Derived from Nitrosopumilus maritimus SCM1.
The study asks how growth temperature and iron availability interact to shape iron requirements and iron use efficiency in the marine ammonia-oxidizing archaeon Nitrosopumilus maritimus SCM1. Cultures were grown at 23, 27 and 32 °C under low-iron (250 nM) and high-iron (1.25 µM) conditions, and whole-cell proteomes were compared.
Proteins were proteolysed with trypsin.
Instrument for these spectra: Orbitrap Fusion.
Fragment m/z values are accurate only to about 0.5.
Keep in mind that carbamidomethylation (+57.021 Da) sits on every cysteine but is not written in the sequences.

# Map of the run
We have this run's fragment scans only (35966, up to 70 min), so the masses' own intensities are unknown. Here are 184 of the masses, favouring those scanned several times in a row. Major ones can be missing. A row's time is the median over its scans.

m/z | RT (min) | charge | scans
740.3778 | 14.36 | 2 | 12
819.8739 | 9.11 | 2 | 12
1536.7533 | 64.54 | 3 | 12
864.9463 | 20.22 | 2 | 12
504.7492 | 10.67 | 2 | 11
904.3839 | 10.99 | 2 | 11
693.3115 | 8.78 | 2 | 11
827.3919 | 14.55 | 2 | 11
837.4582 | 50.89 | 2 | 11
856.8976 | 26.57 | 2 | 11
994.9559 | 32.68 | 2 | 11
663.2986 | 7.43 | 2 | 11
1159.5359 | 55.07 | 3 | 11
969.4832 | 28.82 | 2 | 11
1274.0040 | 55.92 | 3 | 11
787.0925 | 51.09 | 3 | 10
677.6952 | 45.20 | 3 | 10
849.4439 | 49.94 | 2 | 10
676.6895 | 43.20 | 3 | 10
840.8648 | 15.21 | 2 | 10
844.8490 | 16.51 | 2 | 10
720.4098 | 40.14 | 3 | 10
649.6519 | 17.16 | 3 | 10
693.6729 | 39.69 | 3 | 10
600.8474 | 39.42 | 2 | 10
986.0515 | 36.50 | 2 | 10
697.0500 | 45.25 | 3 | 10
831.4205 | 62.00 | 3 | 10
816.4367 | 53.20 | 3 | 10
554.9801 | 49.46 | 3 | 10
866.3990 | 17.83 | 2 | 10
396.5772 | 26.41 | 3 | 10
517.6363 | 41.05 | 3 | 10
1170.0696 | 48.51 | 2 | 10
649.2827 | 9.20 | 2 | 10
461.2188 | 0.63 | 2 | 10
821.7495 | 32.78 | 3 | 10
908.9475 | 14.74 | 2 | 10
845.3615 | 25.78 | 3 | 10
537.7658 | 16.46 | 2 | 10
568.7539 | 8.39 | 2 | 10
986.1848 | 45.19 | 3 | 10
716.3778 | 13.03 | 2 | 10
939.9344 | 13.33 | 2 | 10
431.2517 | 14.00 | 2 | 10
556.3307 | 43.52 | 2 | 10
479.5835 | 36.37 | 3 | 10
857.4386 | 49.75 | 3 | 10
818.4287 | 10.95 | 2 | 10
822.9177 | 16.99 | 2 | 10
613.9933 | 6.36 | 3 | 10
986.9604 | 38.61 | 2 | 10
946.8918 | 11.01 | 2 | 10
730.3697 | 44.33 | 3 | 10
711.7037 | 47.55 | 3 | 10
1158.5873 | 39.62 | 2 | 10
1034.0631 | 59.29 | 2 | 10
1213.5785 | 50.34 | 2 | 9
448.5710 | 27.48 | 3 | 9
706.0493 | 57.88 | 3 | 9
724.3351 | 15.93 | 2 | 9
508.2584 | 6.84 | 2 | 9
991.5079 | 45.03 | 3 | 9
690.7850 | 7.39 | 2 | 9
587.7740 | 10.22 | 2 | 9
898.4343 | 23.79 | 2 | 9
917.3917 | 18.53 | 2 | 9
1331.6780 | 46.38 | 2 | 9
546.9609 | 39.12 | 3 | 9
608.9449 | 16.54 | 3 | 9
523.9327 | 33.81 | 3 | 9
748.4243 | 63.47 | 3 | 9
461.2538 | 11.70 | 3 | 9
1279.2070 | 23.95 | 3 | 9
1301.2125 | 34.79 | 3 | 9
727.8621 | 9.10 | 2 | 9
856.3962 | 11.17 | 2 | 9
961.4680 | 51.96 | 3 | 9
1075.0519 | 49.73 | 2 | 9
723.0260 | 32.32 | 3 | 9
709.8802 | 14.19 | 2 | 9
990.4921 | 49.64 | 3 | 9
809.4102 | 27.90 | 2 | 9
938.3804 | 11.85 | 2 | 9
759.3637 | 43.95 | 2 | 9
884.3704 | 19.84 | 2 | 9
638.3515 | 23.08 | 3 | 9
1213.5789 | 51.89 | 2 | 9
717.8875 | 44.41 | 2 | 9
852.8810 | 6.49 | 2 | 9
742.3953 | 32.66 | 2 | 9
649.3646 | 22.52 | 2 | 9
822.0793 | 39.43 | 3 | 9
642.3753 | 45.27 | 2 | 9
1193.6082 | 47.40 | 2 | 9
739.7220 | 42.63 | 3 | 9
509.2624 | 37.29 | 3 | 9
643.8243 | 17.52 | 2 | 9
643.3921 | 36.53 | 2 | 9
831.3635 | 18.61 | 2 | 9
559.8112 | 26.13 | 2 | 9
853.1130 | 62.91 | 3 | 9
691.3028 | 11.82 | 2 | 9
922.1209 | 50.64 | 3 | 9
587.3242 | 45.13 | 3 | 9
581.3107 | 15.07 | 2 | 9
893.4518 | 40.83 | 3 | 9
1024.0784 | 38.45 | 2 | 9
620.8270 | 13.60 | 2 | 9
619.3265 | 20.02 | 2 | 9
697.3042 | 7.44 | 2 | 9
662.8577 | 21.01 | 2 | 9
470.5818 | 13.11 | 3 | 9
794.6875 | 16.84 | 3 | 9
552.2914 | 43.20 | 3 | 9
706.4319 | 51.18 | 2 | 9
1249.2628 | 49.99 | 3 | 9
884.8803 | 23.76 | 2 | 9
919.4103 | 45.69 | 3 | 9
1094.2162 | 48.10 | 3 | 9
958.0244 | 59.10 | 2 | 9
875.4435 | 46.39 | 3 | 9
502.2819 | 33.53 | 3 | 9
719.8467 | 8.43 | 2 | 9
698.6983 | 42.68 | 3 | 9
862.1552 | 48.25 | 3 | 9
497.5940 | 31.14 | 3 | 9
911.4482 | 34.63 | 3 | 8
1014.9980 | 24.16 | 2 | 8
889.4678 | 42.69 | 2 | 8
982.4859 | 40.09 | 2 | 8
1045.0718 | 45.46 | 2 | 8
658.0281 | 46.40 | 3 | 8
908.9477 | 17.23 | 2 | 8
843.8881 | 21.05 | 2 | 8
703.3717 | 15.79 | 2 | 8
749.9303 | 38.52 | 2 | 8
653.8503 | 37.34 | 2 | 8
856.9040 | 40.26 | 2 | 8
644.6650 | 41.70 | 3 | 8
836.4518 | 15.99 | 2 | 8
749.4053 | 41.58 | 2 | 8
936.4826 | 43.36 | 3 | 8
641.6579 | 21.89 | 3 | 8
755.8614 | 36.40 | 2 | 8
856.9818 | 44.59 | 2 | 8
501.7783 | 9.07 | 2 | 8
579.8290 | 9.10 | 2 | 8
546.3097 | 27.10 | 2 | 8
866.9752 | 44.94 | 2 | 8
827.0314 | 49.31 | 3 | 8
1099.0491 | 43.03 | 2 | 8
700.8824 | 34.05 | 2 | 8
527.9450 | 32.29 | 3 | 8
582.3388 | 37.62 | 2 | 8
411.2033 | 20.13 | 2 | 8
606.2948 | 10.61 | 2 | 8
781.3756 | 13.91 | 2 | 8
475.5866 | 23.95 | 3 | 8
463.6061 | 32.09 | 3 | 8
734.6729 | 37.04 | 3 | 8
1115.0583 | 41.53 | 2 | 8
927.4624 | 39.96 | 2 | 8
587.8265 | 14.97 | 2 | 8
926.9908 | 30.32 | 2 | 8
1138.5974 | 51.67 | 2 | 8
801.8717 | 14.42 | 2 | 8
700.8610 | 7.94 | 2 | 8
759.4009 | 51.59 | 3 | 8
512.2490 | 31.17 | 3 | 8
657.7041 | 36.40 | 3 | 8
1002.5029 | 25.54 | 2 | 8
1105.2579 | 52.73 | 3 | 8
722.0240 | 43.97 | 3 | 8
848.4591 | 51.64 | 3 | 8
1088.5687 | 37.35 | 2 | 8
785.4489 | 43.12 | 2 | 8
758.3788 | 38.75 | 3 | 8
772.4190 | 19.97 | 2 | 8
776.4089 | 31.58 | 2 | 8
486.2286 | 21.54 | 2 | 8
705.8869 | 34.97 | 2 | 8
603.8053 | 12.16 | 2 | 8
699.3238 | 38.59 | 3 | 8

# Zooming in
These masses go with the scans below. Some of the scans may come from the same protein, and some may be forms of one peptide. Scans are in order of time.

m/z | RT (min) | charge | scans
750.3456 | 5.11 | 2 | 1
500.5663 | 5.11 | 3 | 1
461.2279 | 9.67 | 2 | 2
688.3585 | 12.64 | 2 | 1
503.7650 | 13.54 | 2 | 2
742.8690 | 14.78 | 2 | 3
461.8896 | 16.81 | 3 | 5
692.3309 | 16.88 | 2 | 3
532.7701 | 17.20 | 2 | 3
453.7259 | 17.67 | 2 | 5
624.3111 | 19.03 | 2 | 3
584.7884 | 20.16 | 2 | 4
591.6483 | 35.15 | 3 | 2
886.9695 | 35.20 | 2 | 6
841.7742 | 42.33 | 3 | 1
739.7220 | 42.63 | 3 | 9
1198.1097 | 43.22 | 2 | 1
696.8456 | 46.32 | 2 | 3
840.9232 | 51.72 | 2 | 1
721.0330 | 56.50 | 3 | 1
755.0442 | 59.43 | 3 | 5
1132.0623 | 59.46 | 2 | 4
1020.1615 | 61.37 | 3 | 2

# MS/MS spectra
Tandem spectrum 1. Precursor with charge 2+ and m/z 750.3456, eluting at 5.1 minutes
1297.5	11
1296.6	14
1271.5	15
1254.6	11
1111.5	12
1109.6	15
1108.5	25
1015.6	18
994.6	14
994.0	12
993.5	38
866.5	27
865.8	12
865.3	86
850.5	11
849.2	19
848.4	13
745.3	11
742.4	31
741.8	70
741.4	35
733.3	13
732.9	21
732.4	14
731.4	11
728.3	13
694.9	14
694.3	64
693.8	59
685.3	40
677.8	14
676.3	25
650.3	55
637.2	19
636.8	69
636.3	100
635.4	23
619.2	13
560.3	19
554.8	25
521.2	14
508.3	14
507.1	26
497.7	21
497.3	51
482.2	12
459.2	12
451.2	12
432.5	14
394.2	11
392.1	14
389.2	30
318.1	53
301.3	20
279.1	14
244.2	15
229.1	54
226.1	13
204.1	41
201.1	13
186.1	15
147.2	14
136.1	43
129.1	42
Putative IDs: {"IDYDKNTCTANGK": "99%"}
Source protein: pyruvate, phosphate dikinase (Nmar_0951, A9A2D6)
Explained peaks:
y1-H2O+ 129.1
immonium Y 136.1
y1+ 147.2
y2-H2O+ 186.1
a2+ 201.1
y2+ 204.1
b2+ 229.1
y3+ 318.1
y4+ 389.2
b3+ 392.1
y9++ 497.3
b4+ 507.1
y10++ 554.8
b5+ 635.4
y11++ 636.3
y6+ 650.3
y12++ 693.8
b6-H2O+ 731.4
b6-NH3+ 732.4
prec-H2O++ 741.4
y8-NH3+ 848.4
b7+ 850.5
y8+ 865.3
y9+ 993.5
y10+ 1108.5
y10+ iso1 1109.6
b9+ 1111.5
y11-NH3+ 1254.6
y11+ 1271.5
b11+ 1296.6
b11+ iso1 1297.5

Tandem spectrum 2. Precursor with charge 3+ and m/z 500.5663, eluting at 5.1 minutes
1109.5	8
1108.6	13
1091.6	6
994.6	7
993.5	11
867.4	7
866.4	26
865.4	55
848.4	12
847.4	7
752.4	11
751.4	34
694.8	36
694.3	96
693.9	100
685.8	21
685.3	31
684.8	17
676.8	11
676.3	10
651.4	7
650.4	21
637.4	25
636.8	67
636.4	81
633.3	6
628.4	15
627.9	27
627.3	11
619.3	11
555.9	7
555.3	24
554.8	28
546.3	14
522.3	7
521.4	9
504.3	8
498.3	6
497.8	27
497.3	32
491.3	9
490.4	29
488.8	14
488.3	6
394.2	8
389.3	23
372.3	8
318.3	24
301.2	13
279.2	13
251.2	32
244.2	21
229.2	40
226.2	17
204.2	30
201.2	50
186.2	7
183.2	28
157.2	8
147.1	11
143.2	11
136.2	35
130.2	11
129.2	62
Same neutral mass as scan 1, at another charge and at about the same time. The peaks in common include scan 1's y6+, y8+, y9+, y9++, y10+, y10++, y11++ and y12++.
Putative IDs: {"IDYDKNTCTANGK": "99%"}
Source protein: pyruvate, phosphate dikinase (Nmar_0951, A9A2D6)
Explained peaks:
y1-H2O+ 129.2
immonium Y 136.2
y1+ 147.1
y2-H2O+ 186.2
a2+ 201.2
y2+ 204.2
b2+ 229.2
y3-NH3+ 301.2
y3+ or b5++ 318.3
y4-NH3+ 372.3
y4+ 389.3
y9-H2O++ 488.3
y5+ 490.4
y5+ iso1 491.3
y9++ 497.3
y10++ 554.8
y11-H2O++ 627.3
y6-NH3+ 633.3
y11++ 636.4
y6+ 650.4
y6+ iso1 651.4
y12-H2O++ 684.8
y12++ 693.9
y7+ 751.4
y7+ iso1 752.4
y8-H2O+ 847.4
y8-NH3+ 848.4
y8+ 865.4
y8+ iso1 866.4
y9+ 993.5
y9+ iso1 994.6
y10-NH3+ 1091.6
y10+ 1108.6
y10+ iso1 1109.5

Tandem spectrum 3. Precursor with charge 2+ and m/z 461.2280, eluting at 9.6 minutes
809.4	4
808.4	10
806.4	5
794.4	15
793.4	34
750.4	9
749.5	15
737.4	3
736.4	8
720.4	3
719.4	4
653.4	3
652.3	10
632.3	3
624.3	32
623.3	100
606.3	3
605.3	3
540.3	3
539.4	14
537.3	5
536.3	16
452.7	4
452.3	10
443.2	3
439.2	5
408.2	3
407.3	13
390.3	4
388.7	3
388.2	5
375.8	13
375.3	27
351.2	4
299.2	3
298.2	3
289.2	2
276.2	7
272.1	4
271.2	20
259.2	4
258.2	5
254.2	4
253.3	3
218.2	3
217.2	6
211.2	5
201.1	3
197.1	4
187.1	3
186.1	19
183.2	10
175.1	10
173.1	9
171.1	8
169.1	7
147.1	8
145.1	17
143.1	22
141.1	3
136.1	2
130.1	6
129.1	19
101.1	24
Putative IDs: {"GAGLSEMTR": "99%"}
Source protein: pyruvate, phosphate dikinase (Nmar_0951, A9A2D6)
Explained peaks:
a2+ 101.1
b2+ 129.1
y1+ 175.1
b3+ 186.1
y2-H2O+ 258.2
a4+ 271.2
y2+ 276.2
b4+ 299.2
y3-NH3+ 390.3
y3+ 407.3
y3+ iso1 408.2
prec-H2O++ 452.3
y4+ 536.3
y4+ iso1 537.3
y5-H2O+ 605.3
y5+ 623.3
y5+ iso1 624.3
y6+ 736.4
y6+ iso1 737.4
y7+ 793.4
y7+ iso1 794.4

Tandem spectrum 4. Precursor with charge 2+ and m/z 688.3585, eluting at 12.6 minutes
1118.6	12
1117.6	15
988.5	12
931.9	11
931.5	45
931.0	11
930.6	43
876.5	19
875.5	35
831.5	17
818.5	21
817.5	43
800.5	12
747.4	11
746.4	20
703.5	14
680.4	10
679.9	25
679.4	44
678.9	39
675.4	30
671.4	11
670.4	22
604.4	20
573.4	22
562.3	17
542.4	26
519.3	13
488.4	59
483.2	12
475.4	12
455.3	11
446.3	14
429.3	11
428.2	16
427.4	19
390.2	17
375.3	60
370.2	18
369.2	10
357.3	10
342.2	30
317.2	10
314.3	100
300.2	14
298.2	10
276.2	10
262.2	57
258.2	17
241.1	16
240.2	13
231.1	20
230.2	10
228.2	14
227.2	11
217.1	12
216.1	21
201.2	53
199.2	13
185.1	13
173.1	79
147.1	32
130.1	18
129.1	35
Putative IDs: {"DDSQLNVESLKK": "99%"}
Source protein: pyruvate, phosphate dikinase (Nmar_0951, A9A2D6)
Explained peaks:
y1-H2O+ 129.1
y1+ 147.1
b2+ 231.1
y2-NH3+ 258.2
b3-H2O+ 300.2
b4+ 446.3
y4+ 475.4
y10++ 573.4
y5+ 604.4
prec-H2O++ 679.4
y6+ 703.5
y7-NH3+ 800.5
y7+ 817.5
y7+ iso1 818.5
y8+ 930.6
b9+ 988.5

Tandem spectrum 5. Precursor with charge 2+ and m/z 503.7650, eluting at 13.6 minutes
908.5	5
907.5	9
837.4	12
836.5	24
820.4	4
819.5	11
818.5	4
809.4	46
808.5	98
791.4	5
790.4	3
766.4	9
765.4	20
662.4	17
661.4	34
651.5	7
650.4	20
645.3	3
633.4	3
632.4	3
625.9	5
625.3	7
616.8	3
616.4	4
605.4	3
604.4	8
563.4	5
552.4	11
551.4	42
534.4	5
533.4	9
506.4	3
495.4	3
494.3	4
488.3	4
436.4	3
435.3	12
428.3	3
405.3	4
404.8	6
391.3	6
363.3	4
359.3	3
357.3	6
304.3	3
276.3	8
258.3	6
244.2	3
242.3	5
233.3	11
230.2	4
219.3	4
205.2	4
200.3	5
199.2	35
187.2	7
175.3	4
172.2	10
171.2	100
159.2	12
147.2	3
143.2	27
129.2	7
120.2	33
Putative IDs: {"VVFGVNDEK": "99%"}
Source protein: pyruvate, phosphate dikinase (Nmar_0951, A9A2D6)
Explained peaks:
immonium F 120.2
y1-H2O+ 129.2
y1+ 147.2
a2+ 171.2
b2+ 199.2
y2-H2O+ 258.3
y2+ 276.3
y3+ 391.3
y7++ 404.8
y4-NH3+ 488.3
y5+ 604.4
y5+ iso1 605.4
b6+ 616.4
y6+ 661.4
y6+ iso1 662.4
y7-H2O+ 790.4
y7-NH3+ 791.4
y7+ 808.5
y7+ iso1 809.4
y8+ 907.5
y8+ iso1 908.5

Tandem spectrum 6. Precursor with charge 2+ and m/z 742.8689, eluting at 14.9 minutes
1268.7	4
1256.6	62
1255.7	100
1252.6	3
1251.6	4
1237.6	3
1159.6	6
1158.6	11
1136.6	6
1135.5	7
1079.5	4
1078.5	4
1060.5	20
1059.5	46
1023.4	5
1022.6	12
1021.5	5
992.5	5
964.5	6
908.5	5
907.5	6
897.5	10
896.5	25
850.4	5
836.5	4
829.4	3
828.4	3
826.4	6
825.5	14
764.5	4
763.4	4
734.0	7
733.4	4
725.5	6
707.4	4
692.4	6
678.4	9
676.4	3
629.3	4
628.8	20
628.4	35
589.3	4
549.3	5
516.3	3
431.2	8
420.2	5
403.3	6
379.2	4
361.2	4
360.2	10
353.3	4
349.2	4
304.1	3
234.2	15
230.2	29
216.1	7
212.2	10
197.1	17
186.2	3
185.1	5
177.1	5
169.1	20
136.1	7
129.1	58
Putative IDs: {"TKPVYAFEEADSK": "99%"}
Source protein: pyruvate, phosphate dikinase (Nmar_0951, A9A2D6)
Explained peaks:
y1-H2O+ 129.1
immonium Y 136.1
b2-H2O+ 212.2
y2-H2O+ 216.1
b2+ 230.2
y2+ 234.2
y3+ 349.2
y4-NH3+ 403.3
y4+ 420.2
y5+ 549.3
b5+ 589.3
y11++ 628.4
y6+ 678.4
y12++ 692.4
prec-H2O++ 734.0
y7+ 825.5
y7+ iso1 826.4
y8+ 896.5
y8+ iso1 897.5
y9+ 1059.5
y9+ iso1 1060.5
b10+ 1136.6
y10+ 1158.6
y10+ iso1 1159.6
y11-H2O+ 1237.6
b11+ 1251.6
b11+ iso1 1252.6
y11+ 1255.7
y11+ iso1 1256.6

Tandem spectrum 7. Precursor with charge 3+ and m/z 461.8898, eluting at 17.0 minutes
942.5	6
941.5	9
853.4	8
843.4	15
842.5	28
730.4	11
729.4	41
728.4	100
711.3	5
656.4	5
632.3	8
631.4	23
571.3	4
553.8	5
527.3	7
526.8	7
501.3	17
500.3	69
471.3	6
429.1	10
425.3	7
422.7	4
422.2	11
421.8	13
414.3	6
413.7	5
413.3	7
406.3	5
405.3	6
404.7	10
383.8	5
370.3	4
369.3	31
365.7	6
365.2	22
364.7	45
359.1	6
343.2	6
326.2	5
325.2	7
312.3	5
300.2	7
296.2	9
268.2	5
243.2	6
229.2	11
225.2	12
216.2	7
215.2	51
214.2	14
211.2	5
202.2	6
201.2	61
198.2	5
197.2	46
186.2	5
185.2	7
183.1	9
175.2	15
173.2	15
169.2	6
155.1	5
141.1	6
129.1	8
Putative IDs: {"ELAEVNPMMGHR": "99%"}
Source protein: pyruvate, phosphate dikinase (Nmar_0951, A9A2D6)
Explained peaks:
y1+ 175.2
y3++ 185.2
a2+ 215.2
b2-H2O+ 225.2
b2+ 243.2
b3-H2O+ 296.2
y2+ 312.3
y6++ 364.7
y3+ 369.3
y3+ iso1 370.3
y7++ 421.8
b4-H2O+ 425.3
y8++ 471.3
y4+ 500.3
y4+ iso1 501.3
y10++ 571.3
y5+ 631.4
y5+ iso1 632.3
b6+ 656.4
y6-NH3+ 711.3
y6+ 728.4
y6+ iso1 729.4
y7+ 842.5
y7+ iso1 843.4
y8+ 941.5
y8+ iso1 942.5

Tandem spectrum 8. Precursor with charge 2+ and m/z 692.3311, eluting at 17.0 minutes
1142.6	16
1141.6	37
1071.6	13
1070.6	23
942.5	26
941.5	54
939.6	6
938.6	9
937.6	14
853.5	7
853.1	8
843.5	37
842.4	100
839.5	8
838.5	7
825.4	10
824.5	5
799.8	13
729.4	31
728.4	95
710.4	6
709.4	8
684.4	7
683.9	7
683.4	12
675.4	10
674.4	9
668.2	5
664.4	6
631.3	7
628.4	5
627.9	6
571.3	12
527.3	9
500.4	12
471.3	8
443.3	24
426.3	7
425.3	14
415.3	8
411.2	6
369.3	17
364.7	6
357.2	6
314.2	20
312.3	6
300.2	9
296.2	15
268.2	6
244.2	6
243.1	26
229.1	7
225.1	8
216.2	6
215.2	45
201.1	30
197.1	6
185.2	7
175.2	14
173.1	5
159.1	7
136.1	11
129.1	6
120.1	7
The same neutral mass as scan 7, at another charge and at about the same time. Recurring here: that scan's y4+, y5+, y6+, y6++, y7+, y8+, y8++ and y10++.
Putative IDs: {"ELAEVNPMMGHR": "99%"}
Source protein: pyruvate, phosphate dikinase (Nmar_0951, A9A2D6)
Explained peaks:
y1+ 175.2
a2+ 215.2
b2-H2O+ 225.1
b2+ 243.1
b3-H2O+ 296.2
y2+ 312.3
b3+ 314.2
y6++ 364.7
y3+ 369.3
a4+ 415.3
b4-H2O+ 425.3
b4+ 443.3
y8++ 471.3
y4+ 500.4
y10++ 571.3
y11++ 627.9
y5+ 631.3
prec-H2O++ 683.4
y6+ 728.4
y6+ iso1 729.4
y7-H2O+ 824.5
y7-NH3+ 825.4
y7+ 842.4
y7+ iso1 843.5
y8+ 941.5
y8+ iso1 942.5
y9+ 1070.6
y9+ iso1 1071.6
y10+ 1141.6
y10+ iso1 1142.6

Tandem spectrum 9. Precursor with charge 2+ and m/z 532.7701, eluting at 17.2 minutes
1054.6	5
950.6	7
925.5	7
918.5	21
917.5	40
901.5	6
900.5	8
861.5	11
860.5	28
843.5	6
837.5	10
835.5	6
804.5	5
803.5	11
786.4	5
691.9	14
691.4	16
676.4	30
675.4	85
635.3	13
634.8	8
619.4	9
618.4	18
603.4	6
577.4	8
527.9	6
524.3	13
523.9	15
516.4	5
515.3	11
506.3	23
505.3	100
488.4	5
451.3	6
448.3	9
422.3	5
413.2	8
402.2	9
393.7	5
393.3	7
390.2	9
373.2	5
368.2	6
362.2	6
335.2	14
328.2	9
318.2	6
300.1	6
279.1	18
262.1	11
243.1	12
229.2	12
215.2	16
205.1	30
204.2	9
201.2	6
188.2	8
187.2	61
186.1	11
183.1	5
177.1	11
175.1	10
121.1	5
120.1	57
Putative IDs: {"FGGQGIGLCR": "99%"}
Source protein: pyruvate, phosphate dikinase (Nmar_0951, A9A2D6)
Explained peaks:
y1+ 175.1
a2+ 177.1
b2-H2O+ 187.2
b2+ 205.1
b3+ 262.1
y2-NH3+ 318.2
y2+ 335.2
a4+ 362.2
b4-NH3+ 373.2
b4+ 390.2
y7++ 402.2
y3+ 448.3
y4-NH3+ 488.4
y4+ 505.3
y4+ iso1 506.3
prec-H2O++ 523.9
y5+ 618.4
y5+ iso1 619.4
y6+ 675.4
y6+ iso1 676.4
y7-NH3+ 786.4
y7+ 803.5
y7+ iso1 804.5
y8-NH3+ 843.5
y8+ 860.5
y8+ iso1 861.5
y9-NH3+ 900.5
y9-NH3+ iso1 901.5
y9+ 917.5
y9+ iso1 918.5

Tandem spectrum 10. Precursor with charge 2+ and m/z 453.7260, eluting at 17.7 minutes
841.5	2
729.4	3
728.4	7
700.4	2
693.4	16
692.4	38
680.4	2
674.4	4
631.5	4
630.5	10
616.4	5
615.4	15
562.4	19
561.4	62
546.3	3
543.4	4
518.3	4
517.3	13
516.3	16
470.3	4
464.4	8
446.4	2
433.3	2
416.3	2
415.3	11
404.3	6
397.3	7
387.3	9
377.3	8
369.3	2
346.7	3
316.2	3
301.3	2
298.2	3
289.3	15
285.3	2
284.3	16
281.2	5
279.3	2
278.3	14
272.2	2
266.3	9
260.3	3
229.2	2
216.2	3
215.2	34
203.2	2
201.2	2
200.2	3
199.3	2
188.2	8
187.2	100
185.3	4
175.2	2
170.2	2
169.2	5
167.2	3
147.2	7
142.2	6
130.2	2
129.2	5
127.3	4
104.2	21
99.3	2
Putative IDs: {"DVMPSVMK": "99%"}
Source protein: pyruvate, phosphate dikinase (Nmar_0951, A9A2D6)
Explained peaks:
immonium M 104.2
y1-H2O+ 129.2
y1+ 147.2
a2+ 187.2
b2+ 215.2
y2-H2O+ 260.3
y2+ 278.3
y5++ 281.2
y6++ 346.7
y3+ 377.3
y7-H2O++ 387.3
a4+ 415.3
y4-H2O+ 446.4
y4+ 464.4
y5-H2O+ 543.4
y5+ 561.4
y5+ iso1 562.4
y6-H2O+ 674.4
y6+ 692.4
y6+ iso1 693.4

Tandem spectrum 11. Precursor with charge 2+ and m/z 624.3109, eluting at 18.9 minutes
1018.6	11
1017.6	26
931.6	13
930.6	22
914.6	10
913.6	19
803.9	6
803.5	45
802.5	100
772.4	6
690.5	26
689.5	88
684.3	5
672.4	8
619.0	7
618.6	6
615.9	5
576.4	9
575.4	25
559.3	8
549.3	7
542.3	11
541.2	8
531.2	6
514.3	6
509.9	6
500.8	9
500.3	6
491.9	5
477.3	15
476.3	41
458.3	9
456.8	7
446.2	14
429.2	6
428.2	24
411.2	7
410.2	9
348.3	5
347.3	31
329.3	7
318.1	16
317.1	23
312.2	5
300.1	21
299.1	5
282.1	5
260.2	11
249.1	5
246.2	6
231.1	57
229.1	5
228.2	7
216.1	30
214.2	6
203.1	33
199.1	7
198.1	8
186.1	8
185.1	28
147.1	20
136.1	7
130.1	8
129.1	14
Compared with scan 4, this peptide measures about 128.10 Da lighter. Shared peaks include that scan's b2+, b4+ and y1+. Shifted by that mass: that scan's y4+ to 347.3 (y3+ here), y5+ to 476.3 (y4+ here), y6+ to 575.4 (y5+ here), y7+ to 689.5 (y6+ here), y8+ to 802.5 (y7+ here).
Putative IDs: {"DDSQLNVESLK": "99%"}
Source protein: pyruvate, phosphate dikinase (Nmar_0951, A9A2D6)
Explained peaks:
y1-H2O+ 129.1
y1+ 147.1
a2+ 203.1
b2+ 231.1
y2+ 260.2
b3-H2O+ 300.1
b3+ 318.1
y3-H2O+ 329.3
y3+ 347.3
b4-H2O+ 428.2
b4+ 446.2
y4-H2O+ 458.3
y4+ 476.3
y4+ iso1 477.3
b5-H2O+ 541.2
b5-NH3+ 542.3
b5+ 559.3
y5+ 575.4
y5+ iso1 576.4
y6-NH3+ 672.4
y6+ 689.5
y6+ iso1 690.5
b7+ 772.4
y7+ 802.5
y7+ iso1 803.5
y8-NH3+ 913.6
y8-NH3+ iso1 914.6
y8+ 930.6
y8+ iso1 931.6
y9+ 1017.6
y9+ iso1 1018.6

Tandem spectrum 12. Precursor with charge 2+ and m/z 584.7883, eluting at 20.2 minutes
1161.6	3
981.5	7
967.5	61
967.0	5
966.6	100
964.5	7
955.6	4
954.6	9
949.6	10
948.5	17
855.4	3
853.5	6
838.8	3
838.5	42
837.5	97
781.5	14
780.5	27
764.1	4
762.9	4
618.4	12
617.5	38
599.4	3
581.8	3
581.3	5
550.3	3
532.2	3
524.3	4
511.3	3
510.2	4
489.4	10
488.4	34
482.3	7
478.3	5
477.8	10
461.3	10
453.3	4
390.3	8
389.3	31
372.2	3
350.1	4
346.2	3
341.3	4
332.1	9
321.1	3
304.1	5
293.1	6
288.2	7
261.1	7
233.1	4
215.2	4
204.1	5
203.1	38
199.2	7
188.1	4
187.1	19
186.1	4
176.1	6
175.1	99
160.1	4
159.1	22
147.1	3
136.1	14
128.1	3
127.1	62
Putative IDs: {"AMEGYEVTIR": "99%"}
Source protein: pyruvate, phosphate dikinase (Nmar_0951, A9A2D6)
Explained peaks:
immonium Y 136.1
a2+ or y1+ 175.1
b2+ 203.1
y2+ 288.2
b3+ 332.1
y3+ 389.3
y3+ iso1 390.3
y4+ 488.4
y4+ iso1 489.4
a5+ 524.3
y5-H2O+ 599.4
y5+ 617.5
y5+ iso1 618.4
y6+ 780.5
y6+ iso1 781.5
y7+ 837.5
y7+ iso1 838.5
a8+ 853.5
y8-H2O+ 948.5
y8+ 966.6

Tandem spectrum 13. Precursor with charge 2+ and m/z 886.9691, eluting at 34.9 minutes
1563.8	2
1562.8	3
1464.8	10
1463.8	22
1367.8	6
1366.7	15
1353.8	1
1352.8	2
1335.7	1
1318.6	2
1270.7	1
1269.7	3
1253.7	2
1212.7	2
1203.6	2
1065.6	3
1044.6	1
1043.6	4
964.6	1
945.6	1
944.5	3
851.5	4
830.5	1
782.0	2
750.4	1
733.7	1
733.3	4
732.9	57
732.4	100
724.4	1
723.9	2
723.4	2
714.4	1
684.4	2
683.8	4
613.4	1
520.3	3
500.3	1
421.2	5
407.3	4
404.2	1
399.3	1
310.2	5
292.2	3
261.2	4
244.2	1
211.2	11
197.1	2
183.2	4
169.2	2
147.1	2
Putative IDs: {"LPVPPGFTITTEVCNK": "99%"}
Source protein: pyruvate, phosphate dikinase (Nmar_0951, A9A2D6)
Explained peaks:
a2+ 183.2
b2+ 211.2
y2+ 261.2
b3-H2O+ 292.2
b3+ 310.2
b4+ 407.3
y3+ 421.2
y4+ 520.3
y12++ 683.8
y13++ 732.4
y6+ 750.4
y14++ 782.0
y7+ 851.5
y9+ 1065.6
b12+ 1253.7
y11+ 1269.7
y11+ iso1 1270.7
b13+ 1352.8
b13+ iso1 1353.8
y12+ 1366.7
y12+ iso1 1367.8
y13+ 1463.8
y13+ iso1 1464.8
y14+ 1562.8
y14+ iso1 1563.8

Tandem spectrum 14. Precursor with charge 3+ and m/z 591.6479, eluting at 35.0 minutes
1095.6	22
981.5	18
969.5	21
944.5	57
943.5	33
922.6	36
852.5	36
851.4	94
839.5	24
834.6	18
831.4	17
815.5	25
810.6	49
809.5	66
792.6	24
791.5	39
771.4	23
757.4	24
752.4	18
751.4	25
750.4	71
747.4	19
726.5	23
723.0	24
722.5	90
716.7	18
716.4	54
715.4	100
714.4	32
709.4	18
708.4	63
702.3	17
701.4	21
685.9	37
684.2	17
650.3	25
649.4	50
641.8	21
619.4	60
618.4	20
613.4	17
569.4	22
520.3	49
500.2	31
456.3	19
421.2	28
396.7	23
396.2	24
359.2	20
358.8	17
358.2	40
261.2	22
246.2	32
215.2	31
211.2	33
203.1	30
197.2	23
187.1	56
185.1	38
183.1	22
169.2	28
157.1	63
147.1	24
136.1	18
Same neutral mass as scan 13, in a different charge state and at about the same time. Recurring here: scan 13's b2+, y2+, y3+, y4+, y6+, y7+ and y12++.
Putative IDs: {"LPVPPGFTITTEVCNK": "99%"}
Source protein: pyruvate, phosphate dikinase (Nmar_0951, A9A2D6)
Explained peaks:
y1+ 147.1
a2+ 183.1
b2+ 211.2
y2+ 261.2
b8-H2O++ 396.2
y3+ 421.2
y4+ 520.3
b12-H2O++ 618.4
y5+ 649.4
y5+ iso1 650.3
y12++ 684.2
b7+ 708.4
b7+ iso1 709.4
y6+ 750.4
y6+ iso1 751.4
b8+ 809.5
y7+ 851.4
y7+ iso1 852.5
b9+ 922.6

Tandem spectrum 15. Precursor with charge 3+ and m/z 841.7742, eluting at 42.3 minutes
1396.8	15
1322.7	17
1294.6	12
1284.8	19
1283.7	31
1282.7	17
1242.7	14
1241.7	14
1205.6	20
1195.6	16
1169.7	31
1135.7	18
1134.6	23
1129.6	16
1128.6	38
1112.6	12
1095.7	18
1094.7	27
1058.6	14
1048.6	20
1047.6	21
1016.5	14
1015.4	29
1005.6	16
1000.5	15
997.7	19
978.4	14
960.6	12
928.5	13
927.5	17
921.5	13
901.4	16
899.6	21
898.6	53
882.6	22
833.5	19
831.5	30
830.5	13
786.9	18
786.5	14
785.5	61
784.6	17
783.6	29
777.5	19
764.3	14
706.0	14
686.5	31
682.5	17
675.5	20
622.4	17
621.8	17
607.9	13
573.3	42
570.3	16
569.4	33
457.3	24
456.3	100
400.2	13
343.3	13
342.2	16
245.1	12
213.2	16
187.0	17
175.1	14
Putative IDs: {"KETKPEDVPAFFSSEGVLTSLGGK": "90%"}
Source protein: pyruvate, phosphate dikinase (Nmar_0951, A9A2D6)
Explained peaks:
y2-NH3+ 187.0
b3-NH3+ 342.2
b11++ 621.8
y7+ 675.5
b12-H2O++ 686.5
y9+ 831.5
b8+ 927.5
y10+ 960.6
y11+ 1047.6
y12+ 1134.6
y12+ iso1 1135.7
b11+ 1242.7

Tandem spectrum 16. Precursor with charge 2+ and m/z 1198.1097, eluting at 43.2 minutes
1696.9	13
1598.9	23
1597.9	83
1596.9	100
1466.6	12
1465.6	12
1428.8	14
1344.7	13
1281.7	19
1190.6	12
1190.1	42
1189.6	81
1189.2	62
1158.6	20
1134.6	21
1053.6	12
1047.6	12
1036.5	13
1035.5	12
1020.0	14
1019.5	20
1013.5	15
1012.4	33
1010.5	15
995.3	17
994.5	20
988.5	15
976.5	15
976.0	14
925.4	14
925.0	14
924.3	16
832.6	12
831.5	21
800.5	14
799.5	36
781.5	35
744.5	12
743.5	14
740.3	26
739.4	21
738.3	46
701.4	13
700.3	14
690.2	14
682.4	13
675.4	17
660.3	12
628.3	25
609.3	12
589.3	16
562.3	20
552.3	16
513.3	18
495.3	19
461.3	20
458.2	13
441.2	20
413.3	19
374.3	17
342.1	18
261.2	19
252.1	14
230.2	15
Against scan 15, this peptide measures about 128.10 Da lighter. Shared peaks include scan 15's y7+, y9+, y11+ and y12+. Shifted by that mass: scan 15's b8+ to 799.5 (b7+ here).
Putative IDs: {"ETKPEDVPAFFSSEGVLTSLGGK": "99%"}
Source protein: pyruvate, phosphate dikinase (Nmar_0951, A9A2D6)
Explained peaks:
y3+ 261.2
b3-NH3+ 342.1
y4+ 374.3
y5+ 461.3
y6+ 562.3
y7+ 675.4
b6-H2O+ 682.4
b6+ 700.3
b7-H2O+ 781.5
b7+ 799.5
b7+ iso1 800.5
y9+ 831.5
y9+ iso1 832.6
y11+ 1047.6
y12+ 1134.6
prec-H2O++ 1189.2
y13+ 1281.7
y14+ 1428.8
y16+ 1596.9
y16+ iso1 1597.9

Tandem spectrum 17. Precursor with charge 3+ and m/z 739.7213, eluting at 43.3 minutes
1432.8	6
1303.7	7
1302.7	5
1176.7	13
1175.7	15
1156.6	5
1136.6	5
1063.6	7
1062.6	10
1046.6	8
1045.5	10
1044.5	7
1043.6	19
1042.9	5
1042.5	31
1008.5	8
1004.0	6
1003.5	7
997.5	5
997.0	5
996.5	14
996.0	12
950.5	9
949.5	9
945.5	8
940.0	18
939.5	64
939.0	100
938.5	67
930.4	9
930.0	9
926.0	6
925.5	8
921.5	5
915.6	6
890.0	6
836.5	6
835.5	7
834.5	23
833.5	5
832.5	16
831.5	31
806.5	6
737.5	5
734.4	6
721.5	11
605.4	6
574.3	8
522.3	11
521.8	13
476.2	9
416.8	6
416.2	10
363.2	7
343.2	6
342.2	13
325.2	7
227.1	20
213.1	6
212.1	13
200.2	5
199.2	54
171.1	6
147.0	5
Putative IDs: {"LLDPPLHEFLPNPEELSEK": "99%"}
Source protein: pyruvate, phosphate dikinase (Nmar_0951, A9A2D6)
Explained peaks:
y1+ 147.0
a2+ 199.2
b2+ 227.1
b3+ 342.2
y3+ 363.2
y7++ 416.2
y4+ 476.2
y9++ 521.8
y5+ 605.4
y6+ 734.4
y7+ 831.5
y7+ iso1 832.5
y15++ 890.0
b8+ 915.6
y16++ 938.5
y8+ 945.5
y17++ 996.5
y9+ 1042.5
b9+ 1062.6
b9+ iso1 1063.6
b10+ 1175.7
b10+ iso1 1176.7
y11+ 1302.7

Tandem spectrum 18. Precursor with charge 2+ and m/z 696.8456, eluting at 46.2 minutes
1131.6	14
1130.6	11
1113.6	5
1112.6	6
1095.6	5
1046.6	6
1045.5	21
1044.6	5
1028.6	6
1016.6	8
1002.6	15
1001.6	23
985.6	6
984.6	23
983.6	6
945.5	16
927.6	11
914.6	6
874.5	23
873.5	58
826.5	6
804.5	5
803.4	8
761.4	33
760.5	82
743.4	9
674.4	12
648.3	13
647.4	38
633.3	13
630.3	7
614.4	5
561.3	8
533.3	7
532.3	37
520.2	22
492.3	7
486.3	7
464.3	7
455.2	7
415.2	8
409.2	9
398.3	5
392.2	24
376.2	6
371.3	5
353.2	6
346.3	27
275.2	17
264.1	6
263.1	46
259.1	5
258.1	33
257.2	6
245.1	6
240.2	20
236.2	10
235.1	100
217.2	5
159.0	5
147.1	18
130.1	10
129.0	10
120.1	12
Putative IDs: {"DFEQILDWAQK": "99%"}
Source protein: pyruvate, phosphate dikinase (Nmar_0951, A9A2D6)
Explained peaks:
immonium F 120.1
y1-H2O+ 129.0
y1+ 147.1
immonium W 159.0
a2+ 235.1
b2-H2O+ 245.1
y2-H2O+ 257.2
y2-NH3+ 258.1
b2+ 263.1
y2+ 275.2
y3+ 346.3
b3+ 392.2
b4+ 520.2
y4+ 532.3
y4+ iso1 533.3
y5-NH3+ 630.3
b5+ 633.3
y5+ 647.4
y5+ iso1 648.3
y6-NH3+ 743.4
y6+ 760.5
y6+ iso1 761.4
y7+ 873.5
y7+ iso1 874.5
y8-H2O+ 983.6
y8-NH3+ 984.6
y8-NH3+ iso1 985.6
y8+ 1001.6
y8+ iso1 1002.6
y9-H2O+ 1112.6
y9+ 1130.6

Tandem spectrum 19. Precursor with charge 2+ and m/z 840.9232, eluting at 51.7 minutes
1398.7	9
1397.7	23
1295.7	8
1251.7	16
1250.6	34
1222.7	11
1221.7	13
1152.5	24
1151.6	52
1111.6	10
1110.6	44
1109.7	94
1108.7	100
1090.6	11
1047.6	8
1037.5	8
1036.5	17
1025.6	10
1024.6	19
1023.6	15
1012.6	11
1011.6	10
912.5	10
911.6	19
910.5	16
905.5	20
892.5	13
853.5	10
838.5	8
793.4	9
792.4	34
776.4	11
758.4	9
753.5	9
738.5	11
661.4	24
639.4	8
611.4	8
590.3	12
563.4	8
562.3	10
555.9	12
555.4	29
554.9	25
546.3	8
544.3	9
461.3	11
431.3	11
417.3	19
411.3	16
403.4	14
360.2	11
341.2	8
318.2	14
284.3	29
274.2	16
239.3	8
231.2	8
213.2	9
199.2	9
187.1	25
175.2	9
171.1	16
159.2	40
Putative IDs: {"IGLFVDMIMAENAEK": "99%"}
Source protein: pyruvate, phosphate dikinase (Nmar_0951, A9A2D6)
Explained peaks:
b2+ 171.1
b3+ 284.3
a4+ 403.4
b4+ 431.3
y4+ 461.3
b10++ 546.3
y5+ 590.3
y6+ 661.4
b7-H2O+ 758.4
b7+ 776.4
y7+ 792.4
y7+ iso1 793.4
y8+ 905.5
y9+ 1036.5
y9+ iso1 1037.5
y10+ 1151.6
y10+ iso1 1152.5
y11+ 1250.6
y11+ iso1 1251.7
y12+ 1397.7
y12+ iso1 1398.7

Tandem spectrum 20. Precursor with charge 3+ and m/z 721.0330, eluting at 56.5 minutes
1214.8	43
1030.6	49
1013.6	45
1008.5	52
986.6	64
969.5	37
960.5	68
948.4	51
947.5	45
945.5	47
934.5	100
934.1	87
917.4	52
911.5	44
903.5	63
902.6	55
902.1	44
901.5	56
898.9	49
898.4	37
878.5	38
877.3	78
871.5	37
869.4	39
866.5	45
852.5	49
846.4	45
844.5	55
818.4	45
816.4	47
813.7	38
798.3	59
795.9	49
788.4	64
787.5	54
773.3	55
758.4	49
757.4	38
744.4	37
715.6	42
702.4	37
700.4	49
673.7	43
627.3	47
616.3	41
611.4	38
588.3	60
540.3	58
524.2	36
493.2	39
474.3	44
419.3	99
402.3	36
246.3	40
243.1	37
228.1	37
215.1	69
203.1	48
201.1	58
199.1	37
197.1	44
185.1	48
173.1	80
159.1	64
Putative IDs: {"EIEGEYLINAQGEDVVAGVR": "90%"}
Source protein: pyruvate, phosphate dikinase (Nmar_0951, A9A2D6)
Explained peaks:
a2+ 215.1
b2+ 243.1
y4+ 402.3
y8+ 844.5
y9+ 901.5
b8+ 947.5
y12+ 1214.8

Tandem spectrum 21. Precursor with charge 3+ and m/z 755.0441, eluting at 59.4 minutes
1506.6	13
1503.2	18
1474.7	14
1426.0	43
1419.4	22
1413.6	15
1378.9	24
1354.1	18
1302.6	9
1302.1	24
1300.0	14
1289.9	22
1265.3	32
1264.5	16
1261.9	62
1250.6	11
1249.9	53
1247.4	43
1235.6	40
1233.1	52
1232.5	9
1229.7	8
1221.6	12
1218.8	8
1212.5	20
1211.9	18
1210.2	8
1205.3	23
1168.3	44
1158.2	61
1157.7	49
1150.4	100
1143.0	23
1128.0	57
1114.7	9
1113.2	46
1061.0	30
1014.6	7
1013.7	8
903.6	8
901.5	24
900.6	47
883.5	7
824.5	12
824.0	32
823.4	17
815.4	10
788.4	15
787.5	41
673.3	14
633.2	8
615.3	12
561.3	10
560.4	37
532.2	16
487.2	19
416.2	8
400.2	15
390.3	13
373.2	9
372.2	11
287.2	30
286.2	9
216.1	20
Putative IDs: {"SGAAISMPGMMDTILNLGLNEK": "99%"}
Source protein: pyruvate, phosphate dikinase (Nmar_0951, A9A2D6)
Explained peaks:
b3+ 216.1
b4+ 287.2
y3-H2O+ or a5+ 372.2
y3+ 390.3
b5+ 400.2
b6+ 487.2
y5+ 560.4
y5+ iso1 561.3
y11++ 615.3
y6+ or b14-H2O++ 673.3
y7+ 787.5
y7+ iso1 788.4
y15++ 823.4
y8-NH3+ 883.5
y8+ 900.6
y8+ iso1 901.5
b10+ 903.6
y9+ 1013.7
y10+ 1114.7
y11+ 1229.7
b13-H2O+ 1232.5
b13+ 1250.6

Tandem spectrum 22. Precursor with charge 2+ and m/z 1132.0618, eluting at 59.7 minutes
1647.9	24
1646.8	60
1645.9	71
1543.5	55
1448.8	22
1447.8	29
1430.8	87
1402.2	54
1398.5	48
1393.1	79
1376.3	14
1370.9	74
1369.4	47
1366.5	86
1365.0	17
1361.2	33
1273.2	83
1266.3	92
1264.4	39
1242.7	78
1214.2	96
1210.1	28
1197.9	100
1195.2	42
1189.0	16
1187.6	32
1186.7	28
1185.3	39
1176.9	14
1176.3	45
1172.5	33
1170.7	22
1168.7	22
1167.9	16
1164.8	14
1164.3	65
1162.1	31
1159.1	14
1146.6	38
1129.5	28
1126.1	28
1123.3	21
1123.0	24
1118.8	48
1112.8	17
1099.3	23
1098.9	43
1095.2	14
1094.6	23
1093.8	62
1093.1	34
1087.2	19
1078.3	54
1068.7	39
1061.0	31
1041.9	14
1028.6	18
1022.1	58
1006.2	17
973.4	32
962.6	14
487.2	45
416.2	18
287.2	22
Putative IDs: {"SGAAISMPGMMDTILNLGLNEK": "60%"}
Source protein: pyruvate, phosphate dikinase (Nmar_0951, A9A2D6), if the peptide is right
Explained peaks:
b4+ 287.2
b6+ 487.2
prec-H2O++ 1123.0
y15+ 1645.9
y15+ iso1 1646.8

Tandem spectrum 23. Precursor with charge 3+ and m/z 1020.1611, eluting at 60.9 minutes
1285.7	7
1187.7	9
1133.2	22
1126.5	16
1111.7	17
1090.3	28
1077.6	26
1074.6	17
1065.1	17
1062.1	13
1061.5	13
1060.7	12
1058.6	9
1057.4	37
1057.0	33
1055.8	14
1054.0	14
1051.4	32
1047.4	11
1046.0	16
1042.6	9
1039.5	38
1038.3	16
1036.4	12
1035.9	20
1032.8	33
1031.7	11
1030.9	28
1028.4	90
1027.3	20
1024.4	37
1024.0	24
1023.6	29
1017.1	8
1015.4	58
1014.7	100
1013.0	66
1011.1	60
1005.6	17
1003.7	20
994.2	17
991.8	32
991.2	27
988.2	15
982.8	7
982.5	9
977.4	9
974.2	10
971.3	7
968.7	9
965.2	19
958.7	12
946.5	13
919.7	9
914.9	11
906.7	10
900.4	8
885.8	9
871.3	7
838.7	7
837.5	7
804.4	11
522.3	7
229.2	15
Putative IDs: {"DIANGTAVNVVTMVFGNMGDDSATGVVFTR": "60%"}
Source protein: pyruvate, phosphate dikinase (Nmar_0951, A9A2D6), if the peptide is right
Explained peaks:
b2+ 229.2
y4+ 522.3
y16++ 837.5
b9-H2O+ 838.7
b19++ 946.5
b21++ 1061.5
y25-H2O++ 1285.7

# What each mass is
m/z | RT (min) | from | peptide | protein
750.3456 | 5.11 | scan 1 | IDYDKNTCTANGK | pyruvate, phosphate dikinase (A9A2D6)
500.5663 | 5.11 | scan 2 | IDYDKNTCTANGK | pyruvate, phosphate dikinase (A9A2D6)
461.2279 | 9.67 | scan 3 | GAGLSEMTR | pyruvate, phosphate dikinase (A9A2D6)
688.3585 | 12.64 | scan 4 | DDSQLNVESLKK | pyruvate, phosphate dikinase (A9A2D6)
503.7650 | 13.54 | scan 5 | VVFGVNDEK | pyruvate, phosphate dikinase (A9A2D6)
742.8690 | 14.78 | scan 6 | TKPVYAFEEADSK | pyruvate, phosphate dikinase (A9A2D6)
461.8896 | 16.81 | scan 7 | ELAEVNPMMGHR | pyruvate, phosphate dikinase (A9A2D6)
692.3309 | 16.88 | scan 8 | ELAEVNPMMGHR | pyruvate, phosphate dikinase (A9A2D6)
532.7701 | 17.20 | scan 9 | FGGQGIGLCR | pyruvate, phosphate dikinase (A9A2D6)
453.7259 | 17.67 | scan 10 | DVMPSVMK | pyruvate, phosphate dikinase (A9A2D6)
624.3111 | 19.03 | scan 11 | DDSQLNVESLK | pyruvate, phosphate dikinase (A9A2D6)
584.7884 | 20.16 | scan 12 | AMEGYEVTIR | pyruvate, phosphate dikinase (A9A2D6)
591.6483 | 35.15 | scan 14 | LPVPPGFTITTEVCNK | pyruvate, phosphate dikinase (A9A2D6)
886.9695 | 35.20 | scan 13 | LPVPPGFTITTEVCNK | pyruvate, phosphate dikinase (A9A2D6)
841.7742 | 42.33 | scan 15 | KETKPEDVPAFFSSEGVLTSLGGK | pyruvate, phosphate dikinase (A9A2D6)
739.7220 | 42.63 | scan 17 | LLDPPLHEFLPNPEELSEK | pyruvate, phosphate dikinase (A9A2D6)
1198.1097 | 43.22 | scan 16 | ETKPEDVPAFFSSEGVLTSLGGK | pyruvate, phosphate dikinase (A9A2D6)
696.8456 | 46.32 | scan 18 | DFEQILDWAQK | pyruvate, phosphate dikinase (A9A2D6)
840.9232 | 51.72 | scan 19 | IGLFVDMIMAENAEK | pyruvate, phosphate dikinase (A9A2D6)
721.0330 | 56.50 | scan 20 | EIEGEYLINAQGEDVVAGVR | pyruvate, phosphate dikinase (A9A2D6)
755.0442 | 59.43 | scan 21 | SGAAISMPGMMDTILNLGLNEK | pyruvate, phosphate dikinase (A9A2D6)
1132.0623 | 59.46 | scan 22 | SGAAISMPGMMDTILNLGLNEK (uncertain) | pyruvate, phosphate dikinase (A9A2D6), if the peptide is right
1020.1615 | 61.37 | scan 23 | DIANGTAVNVVTMVFGNMGDDSATGVVFTR (uncertain) | pyruvate, phosphate dikinase (A9A2D6), if the peptide is right

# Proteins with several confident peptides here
- Scans 1, 2, 3, 4, 5, 6, 7, 8, 9, 10, 11, 12, 13, 14, 15, 16, 17, 18, 19, 20 and 21: 18 peptides of pyruvate, phosphate dikinase (Nmar_0951, A9A2D6). These scans cover residues 4-16, 25-33, 36-51, 62-69, 95-116, 145-153, 169-180, 270-289, 432-455, 479-491, 523-533, 555-564, 575-589, 611-639 and 664-675 of its 887 residues. Scans 22 and 23 may belong here too.